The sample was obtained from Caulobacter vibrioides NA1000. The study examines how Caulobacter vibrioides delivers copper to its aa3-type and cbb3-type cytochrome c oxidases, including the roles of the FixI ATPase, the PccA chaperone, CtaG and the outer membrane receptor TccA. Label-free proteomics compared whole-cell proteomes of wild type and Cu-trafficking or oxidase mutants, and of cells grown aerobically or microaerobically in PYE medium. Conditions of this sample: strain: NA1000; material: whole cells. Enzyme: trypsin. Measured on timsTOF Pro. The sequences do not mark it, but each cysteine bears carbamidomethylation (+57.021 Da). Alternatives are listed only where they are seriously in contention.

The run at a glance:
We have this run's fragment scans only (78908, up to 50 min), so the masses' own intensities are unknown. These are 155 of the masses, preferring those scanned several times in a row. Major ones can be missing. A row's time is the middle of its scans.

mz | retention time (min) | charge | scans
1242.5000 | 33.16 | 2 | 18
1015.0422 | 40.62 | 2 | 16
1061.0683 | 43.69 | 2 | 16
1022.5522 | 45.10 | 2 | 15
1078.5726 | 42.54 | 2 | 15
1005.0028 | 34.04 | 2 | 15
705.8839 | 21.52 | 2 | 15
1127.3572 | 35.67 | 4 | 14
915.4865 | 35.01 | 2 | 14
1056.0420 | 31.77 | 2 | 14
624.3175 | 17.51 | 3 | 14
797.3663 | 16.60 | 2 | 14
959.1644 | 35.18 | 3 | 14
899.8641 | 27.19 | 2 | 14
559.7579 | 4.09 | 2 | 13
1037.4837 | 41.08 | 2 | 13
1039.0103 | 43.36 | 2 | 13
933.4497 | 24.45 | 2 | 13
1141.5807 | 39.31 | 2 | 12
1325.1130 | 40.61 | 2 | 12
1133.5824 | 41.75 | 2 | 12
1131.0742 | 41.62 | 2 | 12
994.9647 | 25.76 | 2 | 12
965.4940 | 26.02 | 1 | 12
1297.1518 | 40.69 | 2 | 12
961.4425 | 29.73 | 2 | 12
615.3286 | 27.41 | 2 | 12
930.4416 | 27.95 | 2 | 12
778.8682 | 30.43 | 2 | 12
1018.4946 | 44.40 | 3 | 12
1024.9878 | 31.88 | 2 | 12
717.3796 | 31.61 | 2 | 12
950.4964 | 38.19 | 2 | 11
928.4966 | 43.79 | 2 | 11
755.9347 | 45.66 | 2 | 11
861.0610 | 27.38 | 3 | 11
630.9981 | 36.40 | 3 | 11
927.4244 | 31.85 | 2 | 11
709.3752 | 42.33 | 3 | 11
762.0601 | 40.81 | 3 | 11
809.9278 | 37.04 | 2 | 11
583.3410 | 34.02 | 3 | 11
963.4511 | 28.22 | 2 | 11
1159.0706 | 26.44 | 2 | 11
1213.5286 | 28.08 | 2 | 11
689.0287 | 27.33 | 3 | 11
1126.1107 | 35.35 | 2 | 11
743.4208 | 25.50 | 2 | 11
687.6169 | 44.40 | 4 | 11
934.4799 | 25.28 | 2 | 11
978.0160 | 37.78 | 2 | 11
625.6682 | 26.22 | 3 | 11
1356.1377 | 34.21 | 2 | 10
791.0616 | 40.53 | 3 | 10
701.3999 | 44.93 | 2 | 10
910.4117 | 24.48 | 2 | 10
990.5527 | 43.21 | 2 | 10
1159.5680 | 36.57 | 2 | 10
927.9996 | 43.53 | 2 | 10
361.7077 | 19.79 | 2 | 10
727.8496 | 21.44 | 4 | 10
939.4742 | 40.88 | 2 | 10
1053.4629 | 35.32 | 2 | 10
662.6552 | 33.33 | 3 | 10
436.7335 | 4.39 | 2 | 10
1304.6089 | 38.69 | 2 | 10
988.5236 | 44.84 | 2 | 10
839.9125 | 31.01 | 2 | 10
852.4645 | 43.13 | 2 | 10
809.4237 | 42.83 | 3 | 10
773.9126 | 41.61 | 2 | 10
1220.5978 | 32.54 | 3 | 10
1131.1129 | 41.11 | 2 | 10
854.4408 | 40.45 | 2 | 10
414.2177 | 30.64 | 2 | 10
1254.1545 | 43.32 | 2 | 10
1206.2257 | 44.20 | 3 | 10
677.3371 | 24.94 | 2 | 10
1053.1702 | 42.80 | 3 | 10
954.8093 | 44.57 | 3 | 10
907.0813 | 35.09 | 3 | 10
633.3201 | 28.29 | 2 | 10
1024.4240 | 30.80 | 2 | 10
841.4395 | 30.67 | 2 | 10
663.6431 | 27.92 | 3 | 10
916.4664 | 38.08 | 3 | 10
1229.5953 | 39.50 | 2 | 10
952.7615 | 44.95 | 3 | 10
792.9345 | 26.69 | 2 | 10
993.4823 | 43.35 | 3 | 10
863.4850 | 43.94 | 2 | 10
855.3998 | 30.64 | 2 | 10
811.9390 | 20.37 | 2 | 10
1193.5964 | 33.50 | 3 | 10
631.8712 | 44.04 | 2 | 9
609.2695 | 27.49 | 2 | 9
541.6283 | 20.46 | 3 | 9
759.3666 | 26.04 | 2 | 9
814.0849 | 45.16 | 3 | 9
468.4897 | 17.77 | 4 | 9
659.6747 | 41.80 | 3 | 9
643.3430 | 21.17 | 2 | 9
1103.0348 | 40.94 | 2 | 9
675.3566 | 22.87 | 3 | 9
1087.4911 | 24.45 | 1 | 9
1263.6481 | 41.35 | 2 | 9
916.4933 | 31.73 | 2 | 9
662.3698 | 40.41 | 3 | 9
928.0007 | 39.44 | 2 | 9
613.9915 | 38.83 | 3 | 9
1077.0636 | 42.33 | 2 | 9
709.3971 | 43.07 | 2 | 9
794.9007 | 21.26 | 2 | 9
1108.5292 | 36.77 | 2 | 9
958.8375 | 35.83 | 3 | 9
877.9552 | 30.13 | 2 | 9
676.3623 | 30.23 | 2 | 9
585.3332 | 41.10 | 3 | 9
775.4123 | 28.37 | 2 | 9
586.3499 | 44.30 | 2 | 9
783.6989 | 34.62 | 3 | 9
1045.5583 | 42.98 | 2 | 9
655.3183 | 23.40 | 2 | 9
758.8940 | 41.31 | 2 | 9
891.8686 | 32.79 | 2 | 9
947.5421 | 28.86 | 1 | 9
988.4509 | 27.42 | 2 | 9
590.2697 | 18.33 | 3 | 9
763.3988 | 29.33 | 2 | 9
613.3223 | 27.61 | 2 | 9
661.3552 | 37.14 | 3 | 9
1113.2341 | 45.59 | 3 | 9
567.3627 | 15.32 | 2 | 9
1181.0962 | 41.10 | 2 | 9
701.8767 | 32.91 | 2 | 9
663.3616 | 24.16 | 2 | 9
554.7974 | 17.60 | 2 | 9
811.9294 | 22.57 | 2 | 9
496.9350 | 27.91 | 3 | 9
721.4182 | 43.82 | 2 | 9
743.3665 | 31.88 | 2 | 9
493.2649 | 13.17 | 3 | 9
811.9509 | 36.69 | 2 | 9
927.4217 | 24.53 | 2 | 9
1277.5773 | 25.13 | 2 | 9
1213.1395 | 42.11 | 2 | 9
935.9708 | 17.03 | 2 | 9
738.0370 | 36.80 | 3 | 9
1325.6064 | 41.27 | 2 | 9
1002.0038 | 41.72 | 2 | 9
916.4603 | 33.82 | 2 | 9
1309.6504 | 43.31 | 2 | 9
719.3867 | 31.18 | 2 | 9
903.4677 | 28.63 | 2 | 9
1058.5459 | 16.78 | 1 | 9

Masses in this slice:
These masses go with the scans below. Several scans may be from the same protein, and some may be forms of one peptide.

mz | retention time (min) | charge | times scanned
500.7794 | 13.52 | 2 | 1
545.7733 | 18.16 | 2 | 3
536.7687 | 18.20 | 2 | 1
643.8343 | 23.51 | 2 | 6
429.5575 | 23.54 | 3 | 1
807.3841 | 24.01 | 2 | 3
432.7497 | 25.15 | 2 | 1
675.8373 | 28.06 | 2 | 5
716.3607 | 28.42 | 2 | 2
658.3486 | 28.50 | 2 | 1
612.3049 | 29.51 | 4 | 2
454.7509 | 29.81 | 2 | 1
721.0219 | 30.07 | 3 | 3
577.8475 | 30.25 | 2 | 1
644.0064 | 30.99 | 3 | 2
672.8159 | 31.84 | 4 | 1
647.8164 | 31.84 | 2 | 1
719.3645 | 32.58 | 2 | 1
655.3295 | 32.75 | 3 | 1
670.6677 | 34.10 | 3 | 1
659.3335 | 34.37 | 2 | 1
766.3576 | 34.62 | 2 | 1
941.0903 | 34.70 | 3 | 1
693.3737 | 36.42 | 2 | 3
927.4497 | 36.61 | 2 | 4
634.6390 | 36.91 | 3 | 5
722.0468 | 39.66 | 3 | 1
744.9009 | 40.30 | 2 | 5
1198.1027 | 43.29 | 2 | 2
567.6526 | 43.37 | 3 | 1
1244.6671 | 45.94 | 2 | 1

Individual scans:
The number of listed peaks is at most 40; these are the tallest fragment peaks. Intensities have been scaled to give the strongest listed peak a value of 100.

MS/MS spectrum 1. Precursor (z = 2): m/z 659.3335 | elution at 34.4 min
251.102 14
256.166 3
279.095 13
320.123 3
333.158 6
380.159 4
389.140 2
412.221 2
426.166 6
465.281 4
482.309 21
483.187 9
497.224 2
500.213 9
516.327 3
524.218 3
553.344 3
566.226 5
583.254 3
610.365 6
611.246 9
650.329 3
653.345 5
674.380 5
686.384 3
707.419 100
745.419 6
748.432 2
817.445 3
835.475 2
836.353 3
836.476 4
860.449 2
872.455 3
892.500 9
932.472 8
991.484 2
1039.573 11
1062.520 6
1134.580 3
Ion assignments:
- 482.309: y4
- 553.344: y5 +A
- 610.365: y6 +G
- 707.419: y7 +P
- 835.475: y8 +Q
- 892.500: y9 +G
- 1039.573: y10 +F
- 279.095: b2 +DY
- 426.166: b3 +F
- 483.187: b4 +G
- 611.246: b5 +Q
- 836.353: b8 +PGA
- 465.281: y4-NH3
- 251.102: a2
- 583.254: a5
- 650.329: parent-H2O^2+
- 333.158: int(FGQ)
ID: DYFGQPGAPPLR
Confidence in the match: 0.99
From: Undecaprenyl-phosphomannose:protein mannosyltransferase (CCNA_00209, A0A0H3C413)

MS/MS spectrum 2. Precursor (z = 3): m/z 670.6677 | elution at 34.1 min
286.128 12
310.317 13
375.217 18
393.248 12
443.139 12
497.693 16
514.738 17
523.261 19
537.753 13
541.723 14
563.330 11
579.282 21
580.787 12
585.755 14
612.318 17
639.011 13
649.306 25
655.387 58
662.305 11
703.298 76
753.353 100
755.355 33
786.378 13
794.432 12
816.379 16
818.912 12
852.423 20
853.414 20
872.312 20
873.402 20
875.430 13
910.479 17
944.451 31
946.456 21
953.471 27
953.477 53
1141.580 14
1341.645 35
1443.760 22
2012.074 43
Ion assignments:
- 579.282: y5
- 753.353: y7 +SS
- 852.423: y8 +V
- 953.471: y9 +T
- 703.298: b6
- 816.379: b7 +L
- 873.402: b8 +G
- 944.451: b9 +A
- 649.306: y6-NH3
- 875.430: y17-NH3^2+
- 286.128: b5-NH3^2+
ID: RSTNEDLGAITVSSGFAER
Confidence in the match: 0.90
From: diguanylate cyclase (dgcB, A0A0H3CAN8)

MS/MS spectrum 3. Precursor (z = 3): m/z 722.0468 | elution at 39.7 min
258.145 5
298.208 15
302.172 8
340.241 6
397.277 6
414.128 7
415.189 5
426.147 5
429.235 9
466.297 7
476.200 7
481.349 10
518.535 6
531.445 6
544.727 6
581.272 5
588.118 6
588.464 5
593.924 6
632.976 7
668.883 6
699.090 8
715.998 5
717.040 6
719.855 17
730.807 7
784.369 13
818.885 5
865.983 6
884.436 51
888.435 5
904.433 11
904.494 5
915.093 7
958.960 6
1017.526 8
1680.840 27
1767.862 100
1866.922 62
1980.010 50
Ion assignments:
- 719.855: y12^2+
- 784.369: y13^2+ +E
- 1680.840: y14 +L
- 1767.862: y15 +S
- 884.436: y15^2+
- 1866.922: y16 +V
- 1980.010: y17 +I
- 298.208: b3 +ALI
- 397.277: b4 +V
- 466.297: b5-H2O
- 429.235: int(VSLE)
ID: ALIVSLEGGYRPEIEQDFK
Confidence in the match: 0.90
From: Undecaprenyl-phosphomannose:protein mannosyltransferase (CCNA_00209, A0A0H3C413)

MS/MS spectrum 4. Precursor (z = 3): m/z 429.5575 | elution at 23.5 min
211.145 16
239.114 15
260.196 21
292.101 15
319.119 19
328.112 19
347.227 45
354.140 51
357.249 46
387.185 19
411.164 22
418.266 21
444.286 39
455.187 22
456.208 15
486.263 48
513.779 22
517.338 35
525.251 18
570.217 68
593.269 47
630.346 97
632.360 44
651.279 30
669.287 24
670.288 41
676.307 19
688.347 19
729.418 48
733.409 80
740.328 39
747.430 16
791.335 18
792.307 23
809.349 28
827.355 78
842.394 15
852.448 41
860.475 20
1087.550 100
Ion assignments:
- 260.196: y2 +IK
- 347.227: y3 +S
- 418.266: y4 +A
- 517.338: y5 +V
- 632.360: y6 +D
- 733.409: y7 +T
- 486.263: y9^2+ +TH
- 852.448: y8-H2O
- 354.140: int(DTH)
- 387.185: int(TDVA)
- 455.187: int(DTHT)
ID: SLDTHTDVASIK
Confidence in the match: 0.99
From: diguanylate cyclase (dgcB, A0A0H3CAN8)

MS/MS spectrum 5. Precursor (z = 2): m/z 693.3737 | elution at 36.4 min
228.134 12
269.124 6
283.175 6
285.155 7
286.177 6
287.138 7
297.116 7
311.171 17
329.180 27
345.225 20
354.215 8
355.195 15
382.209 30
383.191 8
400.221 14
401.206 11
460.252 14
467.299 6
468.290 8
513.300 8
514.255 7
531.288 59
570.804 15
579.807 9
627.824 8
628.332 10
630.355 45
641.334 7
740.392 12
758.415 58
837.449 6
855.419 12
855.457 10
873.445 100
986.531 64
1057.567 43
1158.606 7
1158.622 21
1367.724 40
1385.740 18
Ion assignments:
- 345.225: y3 +AVR
- 460.252: y4 +D
- 531.288: y5 +A
- 630.355: y6 +V
- 758.415: y7 +Q
- 873.445: y8 +D
- 986.531: y9 +L
- 1057.567: y10 +A
- 1158.606: y11 +T
- 579.807: y11^2+
- 228.134: b2 +LN
- 329.180: b3 +T
- 400.221: b4 +A
- 513.300: b5 +L
- 628.332: b6 +D
- 855.457: b8 +QV
- 514.255: y5-NH3
- 740.392: y7-H2O
- 855.419: y8-H2O
- 570.804: y11-H2O^2+
- 627.824: y12-H2O^2+
- 311.171: b3-H2O
- 382.209: b4-H2O
- 383.191: b4-NH3
- 837.449: b8-H2O
- 1385.740: parent
- 269.124: int(NTA-H2O)
- 286.177: int(TAL)
- 287.138: int(NTA)
- 401.206: int(TALD)
ID: LNTALDQVADAVR
Confidence in the match: 0.99
From: Vitamin B12-dependent ribonucleotide reductase (CCNA_01966, A0A0H3C970)

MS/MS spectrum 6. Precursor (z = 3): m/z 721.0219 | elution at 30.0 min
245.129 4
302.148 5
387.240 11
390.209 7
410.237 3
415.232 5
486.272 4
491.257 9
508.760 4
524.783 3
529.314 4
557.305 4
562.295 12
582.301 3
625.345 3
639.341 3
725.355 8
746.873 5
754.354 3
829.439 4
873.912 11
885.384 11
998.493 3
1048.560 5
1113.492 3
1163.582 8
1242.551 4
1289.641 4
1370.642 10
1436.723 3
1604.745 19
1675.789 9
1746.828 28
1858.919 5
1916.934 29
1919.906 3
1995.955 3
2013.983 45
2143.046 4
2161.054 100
Ion assignments:
- 390.209: y3 +TNR
- 491.257: y4 +T
- 562.295: y5 +A
- 725.355: y6 +Y
- 885.384: y7 +C
- 1113.492: y9 +DI
- 1242.551: y10 +E
- 1370.642: y11 +K
- 754.354: y12^2+ +H
- 1604.745: y13 +P
- 1675.789: y14 +A
- 1746.828: y15 +A
- 873.912: y15^2+
- 1916.934: y17 +GI
- 2013.983: y18 +P
- 245.129: b2 +FP
- 302.148: b3 +G
- 415.232: b4 +I
- 486.272: b5 +A
- 557.305: b6 +A
- 1048.560: b10
- 524.783: b10^2+
- 1163.582: b11 +D
- 582.301: b11^2+
- 1436.723: b13 +IC
- 1995.955: y18-H2O
- 998.493: y18-H2O^2+
- 387.240: a4
- 529.314: a6
- 2161.054: parent
ID: FPGIAAPHKEDICYATTNR
Confidence in the match: 0.99
From: 4-hydroxy-3-methylbut-2-enyl diphosphate reductase (ispH, Q9A345)

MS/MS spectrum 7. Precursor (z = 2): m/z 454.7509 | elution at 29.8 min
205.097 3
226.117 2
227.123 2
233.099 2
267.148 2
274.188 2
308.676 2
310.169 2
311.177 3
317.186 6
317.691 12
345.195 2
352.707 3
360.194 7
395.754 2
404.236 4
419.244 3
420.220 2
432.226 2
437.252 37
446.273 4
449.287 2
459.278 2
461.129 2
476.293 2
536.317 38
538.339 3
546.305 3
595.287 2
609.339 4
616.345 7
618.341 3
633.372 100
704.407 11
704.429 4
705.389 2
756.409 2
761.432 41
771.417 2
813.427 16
Ion assignments:
- 274.188: y2 +VR
- 437.252: y3 +Y
- 536.317: y4 +V
- 633.372: y5 +P
- 317.186: y5^2+
- 704.407: y6 +A
- 352.707: y6^2+
- 761.432: y7 +G
- 205.097: b2 +FG
- 420.220: y3-NH3
- 616.345: y5-NH3
- 308.676: y5-NH3^2+
- 226.117: int(GAP)
- 360.194: int(PVY)
ID: FGAPVYVR
Confidence in the match: 0.99
From: 4-hydroxy-3-methylbut-2-enyl diphosphate reductase (ispH, Q9A345)

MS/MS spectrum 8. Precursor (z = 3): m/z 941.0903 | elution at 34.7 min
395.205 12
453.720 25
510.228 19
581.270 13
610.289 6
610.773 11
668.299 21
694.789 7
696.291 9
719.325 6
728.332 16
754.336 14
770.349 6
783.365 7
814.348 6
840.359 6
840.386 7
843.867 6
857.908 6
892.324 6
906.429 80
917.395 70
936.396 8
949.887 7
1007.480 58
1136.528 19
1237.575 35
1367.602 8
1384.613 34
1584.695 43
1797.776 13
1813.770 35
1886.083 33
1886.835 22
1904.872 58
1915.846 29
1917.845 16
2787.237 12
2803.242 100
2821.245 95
Ion assignments:
- 395.205: y3 +YGR
- 510.228: y4 +D
- 581.270: y5 +A
- 696.291: y6 +D
- 906.429: y8 +PL
- 453.720: y8^2+
- 1007.480: y9 +T
- 1136.528: y10 +E
- 1237.575: y11 +T
- 719.325: y13^2+ +AE
- 783.365: y14^2+ +Q
- 840.386: y15^2+ +N
- 1904.872: y17 +PQ
- 754.336: b6
- 917.395: b7 +Y
- 1384.613: b11
- 728.332: b12^2+ +A
- 1584.695: b13 +E
- 1915.846: b16 +TET
- 610.289: y11-H2O^2+
- 610.773: y11-NH3^2+
- 1886.835: y17-H2O
- 1367.602: b11-NH3
- 1797.776: b15-NH3
- 2821.245: parent
- 668.299: int(PQNQAE)
ID: MWVHEAYPQNQAETETPLDADYGR
Confidence in the match: 0.99
From: Undecaprenyl-phosphomannose:protein mannosyltransferase (CCNA_00209, A0A0H3C413)

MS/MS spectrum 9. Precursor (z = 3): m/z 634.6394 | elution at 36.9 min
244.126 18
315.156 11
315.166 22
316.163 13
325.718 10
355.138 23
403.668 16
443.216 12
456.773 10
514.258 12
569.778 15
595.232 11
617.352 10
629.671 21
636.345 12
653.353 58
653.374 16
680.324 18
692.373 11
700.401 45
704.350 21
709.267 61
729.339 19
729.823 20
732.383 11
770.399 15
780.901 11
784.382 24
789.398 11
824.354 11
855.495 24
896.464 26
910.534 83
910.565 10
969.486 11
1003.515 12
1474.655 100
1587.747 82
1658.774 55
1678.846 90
Ion assignments: none made
ID: unknown

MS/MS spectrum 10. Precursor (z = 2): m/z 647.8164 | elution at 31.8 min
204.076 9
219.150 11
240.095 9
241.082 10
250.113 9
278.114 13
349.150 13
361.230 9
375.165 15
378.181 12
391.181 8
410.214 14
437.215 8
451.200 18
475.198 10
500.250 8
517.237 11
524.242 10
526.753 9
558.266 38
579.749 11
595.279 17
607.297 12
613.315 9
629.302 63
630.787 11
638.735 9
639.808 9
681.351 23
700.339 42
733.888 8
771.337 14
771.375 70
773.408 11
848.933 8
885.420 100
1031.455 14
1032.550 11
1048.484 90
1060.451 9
Ion assignments:
- 558.266: y4
- 629.302: y5 +A
- 700.339: y6 +A
- 771.375: y7 +A
- 885.420: y8 +N
- 1048.484: y9 +Y
- 524.242: b4
- 595.279: b5 +A
- 378.181: y3-NH3
- 1031.455: y9-NH3
- 219.150: a2
- 278.114: int(YN)
- 349.150: int(YNA)
ID: FVYNAAAYYGR
Confidence in the match: 0.99
From: Undecaprenyl-phosphomannose:protein mannosyltransferase (CCNA_00209, A0A0H3C413)

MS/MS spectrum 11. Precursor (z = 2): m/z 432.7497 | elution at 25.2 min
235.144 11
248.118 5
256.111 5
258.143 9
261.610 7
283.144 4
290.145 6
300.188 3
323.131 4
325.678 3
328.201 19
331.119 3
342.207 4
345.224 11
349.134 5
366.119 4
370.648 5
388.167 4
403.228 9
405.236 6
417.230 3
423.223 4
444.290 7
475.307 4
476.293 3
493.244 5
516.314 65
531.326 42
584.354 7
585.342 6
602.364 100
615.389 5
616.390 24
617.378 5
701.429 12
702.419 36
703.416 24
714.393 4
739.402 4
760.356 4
Ion assignments:
- 345.224: y3 +IGR
- 444.290: y4 +V
- 531.326: y5 +S
- 602.364: y6 +A
- 701.429: y7 +V
- 328.201: y3-NH3
- 584.354: y6-H2O
- 585.342: y6-NH3
- 235.144: a2
- 258.143: int(VAS)
ID: YVASVIGR
Confidence in the match: 0.99
From: diguanylate cyclase (dgcB, A0A0H3CAN8)

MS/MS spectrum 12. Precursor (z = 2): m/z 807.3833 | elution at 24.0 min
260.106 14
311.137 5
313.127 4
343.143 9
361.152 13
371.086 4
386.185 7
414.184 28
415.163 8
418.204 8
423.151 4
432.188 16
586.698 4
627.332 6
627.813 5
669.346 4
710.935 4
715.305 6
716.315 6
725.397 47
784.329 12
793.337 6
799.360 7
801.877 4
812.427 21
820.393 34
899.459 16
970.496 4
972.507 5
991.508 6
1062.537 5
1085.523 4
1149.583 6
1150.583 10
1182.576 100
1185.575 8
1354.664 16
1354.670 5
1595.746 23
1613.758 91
Ion assignments:
- 418.204: y3 +ENR
- 725.397: y6 +PPI
- 812.427: y7 +S
- 899.459: y8 +S
- 970.496: y9 +A
- 1085.523: y10 +D
- 1182.576: y11 +P
- 1354.664: y13 +TA
- 260.106: b2 +MQ
- 361.152: b3 +T
- 432.188: b4 +A
- 715.305: b7 +PDA
- 343.143: b3-H2O
- 414.184: b4-H2O
- 415.163: b4-NH3
- 784.329: b8-H2O
- 1613.758: parent
ID: MQTAPDASSPPIENR
Confidence in the match: 0.99
From: Undecaprenyl-phosphomannose:protein mannosyltransferase (CCNA_00209, A0A0H3C413)

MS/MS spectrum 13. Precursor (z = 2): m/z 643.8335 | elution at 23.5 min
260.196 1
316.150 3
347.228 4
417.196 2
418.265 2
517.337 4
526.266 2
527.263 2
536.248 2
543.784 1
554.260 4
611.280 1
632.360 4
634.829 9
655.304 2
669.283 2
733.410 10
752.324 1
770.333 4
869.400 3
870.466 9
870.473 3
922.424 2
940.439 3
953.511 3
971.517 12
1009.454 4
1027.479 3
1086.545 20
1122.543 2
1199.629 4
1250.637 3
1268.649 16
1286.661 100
The same neutral mass as scan 4, in a different charge state and at about the same time. The peaks in common include scan 4's y2, y3, y4, y5, y6 and y7.
Ion assignments:
- 260.196: y2 +IK
- 347.228: y3 +S
- 418.265: y4 +A
- 517.337: y5 +V
- 632.360: y6 +D
- 733.410: y7 +T
- 870.466: y8 +H
- 971.517: y9 +T
- 1086.545: y10 +D
- 543.784: y10^2+
- 1199.629: y11 +L
- 316.150: b3 +SLD
- 417.196: b4 +T
- 554.260: b5 +H
- 655.304: b6 +T
- 770.333: b7 +D
- 869.400: b8 +V
- 940.439: b9 +A
- 1027.479: b10 +S
- 953.511: y9-H2O
- 536.248: b5-H2O
- 752.324: b7-H2O
- 922.424: b9-H2O
- 1009.454: b10-H2O
- 1122.543: b11-H2O
- 526.266: a5
- 634.829: parent-H2O^2+
- 1286.661: parent
ID: SLDTHTDVASIK
Confidence in the match: 0.99
From: diguanylate cyclase (dgcB, A0A0H3CAN8)

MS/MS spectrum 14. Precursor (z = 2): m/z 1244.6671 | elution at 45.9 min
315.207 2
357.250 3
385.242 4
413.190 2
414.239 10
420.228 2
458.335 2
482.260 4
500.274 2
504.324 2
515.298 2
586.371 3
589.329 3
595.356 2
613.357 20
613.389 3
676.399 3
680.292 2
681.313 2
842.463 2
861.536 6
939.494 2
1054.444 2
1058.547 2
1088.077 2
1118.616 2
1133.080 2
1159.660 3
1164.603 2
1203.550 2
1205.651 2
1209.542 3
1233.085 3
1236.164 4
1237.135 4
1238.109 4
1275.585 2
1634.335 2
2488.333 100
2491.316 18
Ion assignments:
- 357.250: y3 +LPK
- 504.324: y4 +F
- 676.399: y6 +AT
- 1118.616: y10
- 1205.651: y11 +S
- 1088.077: y20^2+
- 613.357: b6
- 595.356: b6-H2O
- 1236.164: parent-NH3^2+
- 2488.333: parent
ID: LISLGEPMTELVSEELAATFLPK
Confidence in the match: 0.90
From: diguanylate cyclase (dgcB, A0A0H3CAN8)

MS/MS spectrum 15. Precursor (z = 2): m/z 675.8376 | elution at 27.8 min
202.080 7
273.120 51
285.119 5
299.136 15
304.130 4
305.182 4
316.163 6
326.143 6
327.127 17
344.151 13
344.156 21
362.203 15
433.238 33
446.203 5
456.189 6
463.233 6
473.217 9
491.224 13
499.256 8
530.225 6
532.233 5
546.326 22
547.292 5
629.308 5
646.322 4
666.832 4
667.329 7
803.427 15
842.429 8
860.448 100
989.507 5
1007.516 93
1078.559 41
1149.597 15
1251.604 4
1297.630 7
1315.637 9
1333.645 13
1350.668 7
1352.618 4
Ion assignments:
- 305.182: y3 +ASK
- 362.203: y4 +G
- 433.238: y5 +A
- 546.326: y6 +L
- 803.427: y8 +QE
- 860.448: y9 +G
- 1007.516: y10 +F
- 1078.559: y11 +A
- 1149.597: y12 +A
- 202.080: b2 +SN
- 273.120: b3 +A
- 344.156: b4 +A
- 491.224: b5 +F
- 842.429: y9-H2O
- 989.507: y10-H2O
- 326.143: b4-H2O
- 327.127: b4-NH3
- 473.217: b5-H2O
- 316.163: a4
- 463.233: a5
- 666.832: parent-H2O^2+
- 667.329: parent-NH3^2+
- 1350.668: parent
ID: SNAAFGQELAGASK
Confidence in the match: 0.99
From: diguanylate cyclase (dgcB, A0A0H3CAN8)

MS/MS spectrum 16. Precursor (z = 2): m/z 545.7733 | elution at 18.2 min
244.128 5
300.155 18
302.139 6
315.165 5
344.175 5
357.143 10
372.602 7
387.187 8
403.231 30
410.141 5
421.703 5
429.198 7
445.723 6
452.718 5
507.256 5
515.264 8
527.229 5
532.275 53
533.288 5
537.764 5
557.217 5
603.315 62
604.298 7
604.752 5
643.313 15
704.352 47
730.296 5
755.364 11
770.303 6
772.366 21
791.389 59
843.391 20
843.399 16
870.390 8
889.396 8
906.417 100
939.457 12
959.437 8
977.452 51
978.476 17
Ion assignments:
- 403.231: y3 +VER
- 532.275: y4 +E
- 603.315: y5 +A
- 704.352: y6 +T
- 791.389: y7 +S
- 906.417: y8 +D
- 977.452: y9 +A
- 300.155: b3 +LAD
- 387.187: b4 +S
- 889.396: y8-NH3
- 959.437: y9-H2O
- 429.198: int(AEVE)
ID: LADSTAEVER
Confidence in the match: 0.99
From: diguanylate cyclase (dgcB, A0A0H3CAN8)

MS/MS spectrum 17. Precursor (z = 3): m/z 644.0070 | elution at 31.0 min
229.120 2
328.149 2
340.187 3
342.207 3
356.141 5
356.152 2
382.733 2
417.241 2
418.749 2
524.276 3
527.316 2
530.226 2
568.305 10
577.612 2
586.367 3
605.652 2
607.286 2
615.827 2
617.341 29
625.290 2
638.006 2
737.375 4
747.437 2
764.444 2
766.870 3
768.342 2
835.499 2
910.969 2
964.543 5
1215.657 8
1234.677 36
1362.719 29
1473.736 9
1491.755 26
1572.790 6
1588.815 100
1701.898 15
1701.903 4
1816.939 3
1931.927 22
Ion assignments:
- 764.444: y7
- 382.733: y7^2+
- 835.499: y8 +A
- 964.543: y9 +E
- 617.341: y12^2+ +PTA
- 1362.719: y13 +E
- 1491.755: y14 +E
- 1588.815: y15 +P
- 1701.898: y16 +L
- 1816.939: y17 +D
- 229.120: b2 +LD
- 342.207: b3 +L
- 568.305: b5 +PE
- 747.437: y7-NH3
- 1215.657: y12-H2O
- 1473.736: y14-H2O
- 737.375: y14-H2O^2+
- 638.006: parent-H2O^3+
- 340.187: int(LPE)
- 625.290: int(PEEPTA)
ID: LDLPEEPTAEAPRPAPAR
Confidence in the match: 0.99
From: Vitamin B12-dependent ribonucleotide reductase (CCNA_01966, A0A0H3C970)

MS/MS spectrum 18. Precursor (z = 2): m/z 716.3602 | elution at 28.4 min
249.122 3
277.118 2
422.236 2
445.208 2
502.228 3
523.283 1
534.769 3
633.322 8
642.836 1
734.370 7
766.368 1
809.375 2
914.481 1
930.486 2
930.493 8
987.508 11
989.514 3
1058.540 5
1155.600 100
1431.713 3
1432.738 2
Ion assignments:
- 633.322: y6
- 734.370: y7 +T
- 930.486: y9 +PV
- 987.508: y10 +G
- 1058.540: y11 +A
- 1155.600: y12 +P
- 277.118: b2 +FE
- 445.208: b4 +PA
- 502.228: b5 +G
- 249.122: a2
- 1431.713: parent
- 422.236: int(PAGPV)
- 523.283: int(PAGPVT)
ID: FEPAGPVTGNDSIK
Confidence in the match: 0.99
From: Vitamin B12-dependent ribonucleotide reductase (CCNA_01966, A0A0H3C970)

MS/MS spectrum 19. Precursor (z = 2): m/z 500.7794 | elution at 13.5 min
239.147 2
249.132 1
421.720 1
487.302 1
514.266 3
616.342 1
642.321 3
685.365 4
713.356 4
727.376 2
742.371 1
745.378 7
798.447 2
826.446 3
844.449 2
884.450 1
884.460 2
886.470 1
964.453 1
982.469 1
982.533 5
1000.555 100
Ion assignments:
- 487.302: y4
- 616.342: y5 +E
- 745.378: y6 +E
- 514.266: b4
- 642.321: b5 +Q
- 713.356: b6 +A
- 826.446: b7 +L
- 727.376: y6-H2O
- 884.460: y7-NH3
- 239.147: b2-NH3
- 685.365: a6
- 798.447: a7
- 1000.555: parent
ID: VREEQALR
Confidence in the match: 0.99
From: Undecaprenyl-phosphomannose:protein mannosyltransferase (CCNA_00209, A0A0H3C413)

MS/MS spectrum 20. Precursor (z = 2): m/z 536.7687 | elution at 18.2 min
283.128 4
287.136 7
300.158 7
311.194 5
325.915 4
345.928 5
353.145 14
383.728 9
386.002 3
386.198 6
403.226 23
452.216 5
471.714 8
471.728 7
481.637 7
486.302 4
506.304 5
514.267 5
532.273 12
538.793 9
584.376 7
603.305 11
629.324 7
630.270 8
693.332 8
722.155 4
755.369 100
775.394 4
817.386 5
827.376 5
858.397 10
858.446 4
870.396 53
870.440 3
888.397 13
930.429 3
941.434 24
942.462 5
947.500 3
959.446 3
Ion assignments:
- 403.226: y3 +VER
- 532.273: y4 +E
- 603.305: y5 +A
- 888.397: y8 +DST(-18.01)
- 959.446: y9 +A
- 300.158: b3 +LAD
- 287.136: y2-NH3
- 386.198: y3-NH3
- 514.267: y4-H2O
- 755.369: y7-H2O
- 870.396: y8-H2O
- 941.434: y9-H2O
- 471.714: y9-NH3^2+
- 452.216: b5-H2O
ID: LADST(-18.01)AEVER
Confidence in the match: 0.45
Other contenders: LADS(-18.01)TAEVER (confidence 0.35)
Too few site-determining ions to place the modification firmly.
From: diguanylate cyclase (dgcB, A0A0H3CAN8)

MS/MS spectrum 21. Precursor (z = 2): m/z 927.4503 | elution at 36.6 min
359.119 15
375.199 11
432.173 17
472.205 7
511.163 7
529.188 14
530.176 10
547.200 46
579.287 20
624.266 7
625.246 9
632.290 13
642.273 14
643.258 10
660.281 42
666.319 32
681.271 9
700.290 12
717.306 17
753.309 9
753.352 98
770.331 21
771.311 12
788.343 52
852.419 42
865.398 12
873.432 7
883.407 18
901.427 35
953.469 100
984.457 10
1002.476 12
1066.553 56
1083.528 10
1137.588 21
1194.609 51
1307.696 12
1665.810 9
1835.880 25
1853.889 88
Compared with scan 2, this peptide measures about 156.10 Da lighter. Recurring here: scan 2's y5, y7, y8 and y9. Shifted by that mass: scan 2's b6 to 547.200 (b5 here), b7 to 660.281 (b6 here), b8 to 717.306 (b7 here), b9 to 788.343 (b8 here).
Ion assignments:
- 375.199: y3 +AER
- 579.287: y5 +GF
- 666.319: y6 +S
- 753.352: y7 +S
- 852.419: y8 +V
- 953.469: y9 +T
- 1066.553: y10 +I
- 1137.588: y11 +A
- 1194.609: y12 +G
- 1307.696: y13 +L
- 1665.810: y16 +NED
- 432.173: b4
- 547.200: b5 +D
- 660.281: b6 +L
- 717.306: b7 +G
- 788.343: b8 +A
- 901.427: b9 +I
- 1002.476: b10 +T
- 529.188: b5-H2O
- 530.176: b5-NH3
- 642.273: b6-H2O
- 643.258: b6-NH3
- 770.331: b8-H2O
- 771.311: b8-NH3
- 883.407: b9-H2O
- 984.457: b10-H2O
- 1083.528: b11-H2O
- 632.290: a6
- 873.432: a9
- 1853.889: parent
- 359.119: int(NED)
- 472.205: int(NEDL)
ID: STNEDLGAITVSSGFAER
Confidence in the match: 0.99
From: diguanylate cyclase (dgcB, A0A0H3CAN8)

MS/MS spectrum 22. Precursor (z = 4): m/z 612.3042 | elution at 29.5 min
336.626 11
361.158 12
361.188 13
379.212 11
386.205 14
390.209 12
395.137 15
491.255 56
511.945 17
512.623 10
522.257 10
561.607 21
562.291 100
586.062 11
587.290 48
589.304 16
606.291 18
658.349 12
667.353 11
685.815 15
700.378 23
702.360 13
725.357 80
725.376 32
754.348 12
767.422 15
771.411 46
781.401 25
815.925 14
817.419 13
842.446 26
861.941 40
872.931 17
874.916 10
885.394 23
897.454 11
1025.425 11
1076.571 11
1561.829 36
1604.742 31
Against scan 6, the neutral mass is about 285.14 Da heavier. The peaks in common include that scan's y3, y4, y5, y6, y7, y12^2+ and y13. Moved by the same mass, divided by the ion's charge: scan 6's b3 to 587.290 (b5 here), b4 to 700.378 (b6 here), b5 to 771.411 (b7 here), b6 to 842.446 (b8 here), b10^2+ to 667.353 (b12^2+ here).
Ion assignments:
- 390.209: y3 +TNR
- 491.255: y4 +T
- 562.291: y5 +A
- 725.357: y6 +Y
- 885.394: y7 +C
- 685.815: y11^2+
- 754.348: y12^2+ +H
- 1604.742: y13 +P
- 587.290: b5
- 700.378: b6 +I
- 771.411: b7 +A
- 386.205: b7^2+
- 842.446: b8 +A
- 1076.571: b10 +PH
- 667.353: b12^2+ +KE
- 1561.829: b14 +DI
- 781.401: b14^2+
- 658.349: b12-H2O^2+
- 395.137: int(CYA)
ID: ERFPGIAAPHKEDICYATTNR
Confidence in the match: 0.99
From: 4-hydroxy-3-methylbut-2-enyl diphosphate reductase (ispH, Q9A345)

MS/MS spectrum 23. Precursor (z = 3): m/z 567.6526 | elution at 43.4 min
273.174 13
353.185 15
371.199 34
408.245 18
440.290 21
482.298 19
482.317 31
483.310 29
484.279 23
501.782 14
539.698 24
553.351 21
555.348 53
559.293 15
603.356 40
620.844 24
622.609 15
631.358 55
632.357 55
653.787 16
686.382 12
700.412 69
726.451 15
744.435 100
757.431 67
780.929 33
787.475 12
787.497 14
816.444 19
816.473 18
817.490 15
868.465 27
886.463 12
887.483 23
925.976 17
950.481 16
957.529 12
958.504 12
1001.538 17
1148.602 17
Ion assignments:
- 482.317: y4
- 553.351: y5 +A
- 700.412: y6 +F
- 757.431: y7 +G
- 886.463: y8 +E
- 957.529: y9 +A
- 371.199: b3 +RVD
- 484.279: b4 +L
- 631.358: b5 +F
- 744.435: b6 +I
- 408.245: b7^2+ +A
- 1001.538: b9 +EG
- 1148.602: b10 +F
- 868.465: y8-H2O
- 603.356: a5
ID: RVDLFIAEGFAPLPR
Confidence in the match: 0.99
From: Undecaprenyl-phosphomannose:protein mannosyltransferase (CCNA_00209, A0A0H3C413)

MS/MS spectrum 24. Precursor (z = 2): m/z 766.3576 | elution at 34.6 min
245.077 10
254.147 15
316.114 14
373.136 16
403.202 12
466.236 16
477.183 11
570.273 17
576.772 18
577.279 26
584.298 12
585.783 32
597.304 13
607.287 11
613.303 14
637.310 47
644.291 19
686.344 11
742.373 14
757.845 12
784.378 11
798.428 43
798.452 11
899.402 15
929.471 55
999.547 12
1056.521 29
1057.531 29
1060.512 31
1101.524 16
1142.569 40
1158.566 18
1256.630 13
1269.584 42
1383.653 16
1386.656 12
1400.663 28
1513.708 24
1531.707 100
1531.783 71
Ion assignments: none made
ID: no confident match

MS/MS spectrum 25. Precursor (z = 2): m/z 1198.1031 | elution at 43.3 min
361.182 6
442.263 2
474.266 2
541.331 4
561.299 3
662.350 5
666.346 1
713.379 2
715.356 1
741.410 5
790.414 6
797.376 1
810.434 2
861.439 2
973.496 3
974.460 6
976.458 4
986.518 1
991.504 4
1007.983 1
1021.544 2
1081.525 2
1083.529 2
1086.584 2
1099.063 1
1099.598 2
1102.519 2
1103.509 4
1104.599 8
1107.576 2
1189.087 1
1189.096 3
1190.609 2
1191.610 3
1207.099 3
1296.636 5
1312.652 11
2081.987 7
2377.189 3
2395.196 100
Ion assignments:
- 361.182: y3 +EGR
- 474.266: y4 +I
- 561.299: y5 +S
- 662.350: y6 +T
- 790.414: y7 +Q
- 861.439: y8 +A
- 1081.525: y10 +GY
- 1296.636: y12 +SQ
- 2081.987: y20
- 442.263: b5
- 541.331: b6 +V
- 713.379: b8 +GD
- 1099.598: b11 +CLL
- 1189.096: parent-H2O^2+
- 2395.196: parent
ID: LSLAGVGDCLLSQGYAQTSIEGR
Confidence in the match: 0.99
From: Vitamin B12-dependent ribonucleotide reductase (CCNA_01966, A0A0H3C970)

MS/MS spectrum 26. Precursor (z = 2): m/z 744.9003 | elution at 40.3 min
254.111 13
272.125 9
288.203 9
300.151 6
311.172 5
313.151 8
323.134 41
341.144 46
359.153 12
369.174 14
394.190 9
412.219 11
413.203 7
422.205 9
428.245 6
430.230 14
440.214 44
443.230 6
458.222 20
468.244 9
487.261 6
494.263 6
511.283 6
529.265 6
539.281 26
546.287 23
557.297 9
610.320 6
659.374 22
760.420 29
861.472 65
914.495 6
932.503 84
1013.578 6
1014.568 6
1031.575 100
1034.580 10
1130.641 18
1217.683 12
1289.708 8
Ion assignments:
- 288.203: y2 +IR
- 546.287: y4 +EE
- 659.374: y5 +L
- 760.420: y6 +T
- 861.472: y7 +T
- 932.503: y8 +A
- 1031.575: y9 +V
- 1130.641: y10 +V
- 1217.683: y11 +S
- 272.125: b3 +EAA
- 359.153: b4 +S
- 458.222: b5 +V
- 557.297: b6 +V
- 529.265: y4-NH3
- 914.495: y8-H2O
- 1013.578: y9-H2O
- 254.111: b3-H2O
- 341.144: b4-H2O
- 440.214: b5-H2O
- 539.281: b6-H2O
- 610.320: b7-H2O
- 430.230: a5
ID: EAASVVATTLEEIR
Confidence in the match: 0.99
From: diguanylate cyclase (dgcB, A0A0H3CAN8)

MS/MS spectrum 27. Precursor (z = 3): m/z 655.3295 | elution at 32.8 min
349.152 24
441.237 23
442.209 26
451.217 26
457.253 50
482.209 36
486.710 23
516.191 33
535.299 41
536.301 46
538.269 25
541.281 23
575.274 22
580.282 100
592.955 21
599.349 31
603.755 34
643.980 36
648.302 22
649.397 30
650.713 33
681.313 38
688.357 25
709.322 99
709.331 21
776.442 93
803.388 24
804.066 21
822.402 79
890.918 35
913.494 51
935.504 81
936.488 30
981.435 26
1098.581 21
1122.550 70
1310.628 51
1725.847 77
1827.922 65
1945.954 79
Ion assignments:
- 535.299: y4
- 776.442: y6 +QL
- 913.494: y7 +H
- 457.253: y7^2+
- 1098.581: y9 +NA
- 1725.847: y15
- 541.281: y9-NH3^2+
- 482.209: b9-NH3^2+
ID: HTAANANWNAHQLFNVR
Confidence in the match: 0.90
From: Undecaprenyl-phosphomannose:protein mannosyltransferase (CCNA_00209, A0A0H3C413)

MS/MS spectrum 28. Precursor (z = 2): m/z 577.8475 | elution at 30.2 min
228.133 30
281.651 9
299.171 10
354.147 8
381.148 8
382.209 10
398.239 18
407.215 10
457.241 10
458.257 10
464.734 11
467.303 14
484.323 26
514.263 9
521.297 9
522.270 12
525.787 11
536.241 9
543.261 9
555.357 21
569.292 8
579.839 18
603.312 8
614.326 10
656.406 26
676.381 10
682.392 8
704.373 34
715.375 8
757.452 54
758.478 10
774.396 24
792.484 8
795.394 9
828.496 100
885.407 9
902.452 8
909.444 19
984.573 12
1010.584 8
Ion assignments:
- 484.323: y4
- 555.357: y5 +A
- 656.406: y6 +T
- 757.452: y7 +T
- 828.496: y8 +A
- 984.573: y10 +GV
- 228.133: b3 +VAG
- 398.239: b5 +VA
- 299.171: int(AGVA)
ID: VAGVATTAPLVR
Confidence in the match: 0.99
From: Biotin carboxylase (CCNA_03320, A0A0H3CBA7)

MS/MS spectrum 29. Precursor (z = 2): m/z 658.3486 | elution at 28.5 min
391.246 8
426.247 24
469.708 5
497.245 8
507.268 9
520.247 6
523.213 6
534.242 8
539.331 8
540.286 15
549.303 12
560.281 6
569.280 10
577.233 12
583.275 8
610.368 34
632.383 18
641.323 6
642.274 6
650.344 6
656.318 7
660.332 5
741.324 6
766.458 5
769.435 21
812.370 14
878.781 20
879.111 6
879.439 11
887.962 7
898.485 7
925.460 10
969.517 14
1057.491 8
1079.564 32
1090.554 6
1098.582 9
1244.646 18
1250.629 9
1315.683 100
Ion assignments:
- 632.383: y6
- 769.435: y7 +H
- 898.485: y8 +E
- 969.517: y9 +A
- 549.303: y10^2+ +Q
- 1244.646: y11 +F
- 741.324: b7
- 812.370: b8 +A
- 925.460: b9 +I
- 1079.564: y10-H2O
- 540.286: y10-H2O^2+
- 520.247: b10-NH3^2+
- 1315.683: parent
ID: AFQAEHGAIMLK
Confidence in the match: 0.99
From: Biotin carboxylase (CCNA_03320, A0A0H3CBA7)
Likely co-fragmented peptide: TVPDDGKEPAGAAGVALPPGR, charge 3, m/z 659.01; its peaks: y4 426.247, y5 539.331, y6 610.368, y8 766.458

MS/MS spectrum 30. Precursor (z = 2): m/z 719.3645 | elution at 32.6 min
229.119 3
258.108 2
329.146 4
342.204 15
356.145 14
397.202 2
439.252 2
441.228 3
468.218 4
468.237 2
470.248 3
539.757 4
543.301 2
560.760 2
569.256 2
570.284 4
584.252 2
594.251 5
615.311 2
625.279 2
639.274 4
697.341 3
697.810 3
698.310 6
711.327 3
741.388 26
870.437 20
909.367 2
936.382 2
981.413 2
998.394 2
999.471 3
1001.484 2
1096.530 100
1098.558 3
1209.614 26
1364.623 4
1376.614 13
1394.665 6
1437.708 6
Relative to scan 17, this peptide measures about 492.28 Da lighter. The peaks in common include that scan's b2 and b3. Moved by the same mass: that scan's y13 to 870.437 (y8 here), y14 to 999.471 (y9 here), y15 to 1096.530 (y10 here), y16 to 1209.614 (y11 here).
Ion assignments:
- 741.388: y7
- 870.437: y8 +E
- 999.471: y9 +E
- 1096.530: y10 +P
- 1209.614: y11 +L
- 229.119: b2 +LD
- 342.204: b3 +L
- 439.252: b4 +P
- 697.341: b6 +EE
- 539.757: y10-H2O^2+
- 356.145: int(PEE)
ID: LDLPEEPTAEAPR
Confidence in the match: 0.90
From: Vitamin B12-dependent ribonucleotide reductase (CCNA_01966, A0A0H3C970)

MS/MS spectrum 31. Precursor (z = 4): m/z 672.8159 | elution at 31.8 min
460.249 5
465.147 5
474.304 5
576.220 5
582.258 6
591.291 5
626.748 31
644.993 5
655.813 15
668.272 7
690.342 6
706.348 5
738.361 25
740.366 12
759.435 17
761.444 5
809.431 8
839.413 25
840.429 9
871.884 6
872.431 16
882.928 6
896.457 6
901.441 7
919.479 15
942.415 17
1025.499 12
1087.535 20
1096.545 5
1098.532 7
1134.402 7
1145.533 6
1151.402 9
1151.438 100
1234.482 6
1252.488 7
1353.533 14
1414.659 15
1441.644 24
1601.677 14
Ion assignments:
- 474.304: y4
- 759.435: y7 +GDL
- 919.479: y8 +C
- 591.291: b12^2+
- 655.813: b13^2+ +E
- 1441.644: b14 +M
- 1601.677: b15 +C
- 901.441: y8-H2O
ID: RVEGADRPGADGEMCPACGDLSLVR
Confidence in the match: 0.90
From: Vitamin B12-dependent ribonucleotide reductase (CCNA_01966, A0A0H3C970)

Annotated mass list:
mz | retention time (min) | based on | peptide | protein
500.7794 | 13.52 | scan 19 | VREEQALR | Undecaprenyl-phosphomannose:protein mannosyltransferase (A0A0H3C413)
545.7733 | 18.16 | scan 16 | LADSTAEVER | dgcB
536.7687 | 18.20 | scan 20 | LADST(-18.01)AEVER (site uncertain) | dgcB
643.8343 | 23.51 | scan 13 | SLDTHTDVASIK | dgcB
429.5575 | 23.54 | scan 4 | SLDTHTDVASIK | dgcB
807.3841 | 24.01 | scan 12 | MQTAPDASSPPIENR | Undecaprenyl-phosphomannose:protein mannosyltransferase (A0A0H3C413)
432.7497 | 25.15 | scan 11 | YVASVIGR | dgcB
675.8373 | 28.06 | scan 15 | SNAAFGQELAGASK | dgcB
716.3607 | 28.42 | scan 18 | FEPAGPVTGNDSIK | Vitamin B12-dependent ribonucleotide reductase (A0A0H3C970)
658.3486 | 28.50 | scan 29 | AFQAEHGAIMLK | Biotin carboxylase (A0A0H3CBA7)
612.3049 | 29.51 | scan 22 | ERFPGIAAPHKEDICYATTNR | ispH
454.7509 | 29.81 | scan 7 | FGAPVYVR | ispH
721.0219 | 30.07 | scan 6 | FPGIAAPHKEDICYATTNR | ispH
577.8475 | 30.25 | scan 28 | VAGVATTAPLVR | Biotin carboxylase (A0A0H3CBA7)
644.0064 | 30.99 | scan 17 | LDLPEEPTAEAPRPAPAR | Vitamin B12-dependent ribonucleotide reductase (A0A0H3C970)
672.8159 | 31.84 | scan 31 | RVEGADRPGADGEMCPACGDLSLVR | Vitamin B12-dependent ribonucleotide reductase (A0A0H3C970)
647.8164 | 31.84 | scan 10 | FVYNAAAYYGR | Undecaprenyl-phosphomannose:protein mannosyltransferase (A0A0H3C413)
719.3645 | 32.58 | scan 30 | LDLPEEPTAEAPR | Vitamin B12-dependent ribonucleotide reductase (A0A0H3C970)
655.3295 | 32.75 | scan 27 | HTAANANWNAHQLFNVR | Undecaprenyl-phosphomannose:protein mannosyltransferase (A0A0H3C413)
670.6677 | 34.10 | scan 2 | RSTNEDLGAITVSSGFAER | dgcB
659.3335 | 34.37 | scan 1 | DYFGQPGAPPLR | Undecaprenyl-phosphomannose:protein mannosyltransferase (A0A0H3C413)
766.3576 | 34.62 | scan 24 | no label | -
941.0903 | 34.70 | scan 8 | MWVHEAYPQNQAETETPLDADYGR | Undecaprenyl-phosphomannose:protein mannosyltransferase (A0A0H3C413)
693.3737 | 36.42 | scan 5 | LNTALDQVADAVR | Vitamin B12-dependent ribonucleotide reductase (A0A0H3C970)
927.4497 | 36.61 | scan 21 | STNEDLGAITVSSGFAER | dgcB
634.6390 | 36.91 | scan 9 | no label | -
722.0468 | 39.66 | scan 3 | ALIVSLEGGYRPEIEQDFK | Undecaprenyl-phosphomannose:protein mannosyltransferase (A0A0H3C413)
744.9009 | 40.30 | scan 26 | EAASVVATTLEEIR | dgcB
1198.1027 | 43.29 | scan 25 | LSLAGVGDCLLSQGYAQTSIEGR | Vitamin B12-dependent ribonucleotide reductase (A0A0H3C970)
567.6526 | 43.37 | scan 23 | RVDLFIAEGFAPLPR | Undecaprenyl-phosphomannose:protein mannosyltransferase (A0A0H3C413)
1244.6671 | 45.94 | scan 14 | LISLGEPMTELVSEELAATFLPK | dgcB

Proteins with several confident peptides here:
- Scans 1, 3, 8, 10, 12, 19, 23 and 27: 8 peptides of Undecaprenyl-phosphomannose:protein mannosyltransferase (CCNA_00209, A0A0H3C413). These scans cover residues 1-15, 235-251, 391-398, 410-456, 458-476 and 495-509 of its 524 residues.
- Scans 2, 4, 11, 13, 14, 15, 16, 20, 21 and 26: 8 peptides of diguanylate cyclase (dgcB, A0A0H3CAN8). These scans cover residues 57-79, 110-135, 159-168, 240-247, 270-283 and 294-312 of its 353 residues.
- Scans 5, 17, 18, 25, 30 and 31: 6 peptides of Vitamin B12-dependent ribonucleotide reductase (CCNA_01966, A0A0H3C970). These scans cover residues 142-154, 303-325, 648-665, 764-777 and 860-884 of its 907 residues.
- Scans 6, 7 and 22: 3 peptides of 4-hydroxy-3-methylbut-2-enyl diphosphate reductase (ispH, Q9A345). These scans cover residues 39-46 and 191-211 of its 319 residues.
- Scans 28 and 29: 2 peptides of Biotin carboxylase (CCNA_03320, A0A0H3CBA7). These scans cover residues 144-155 and 415-426 of its 1078 residues.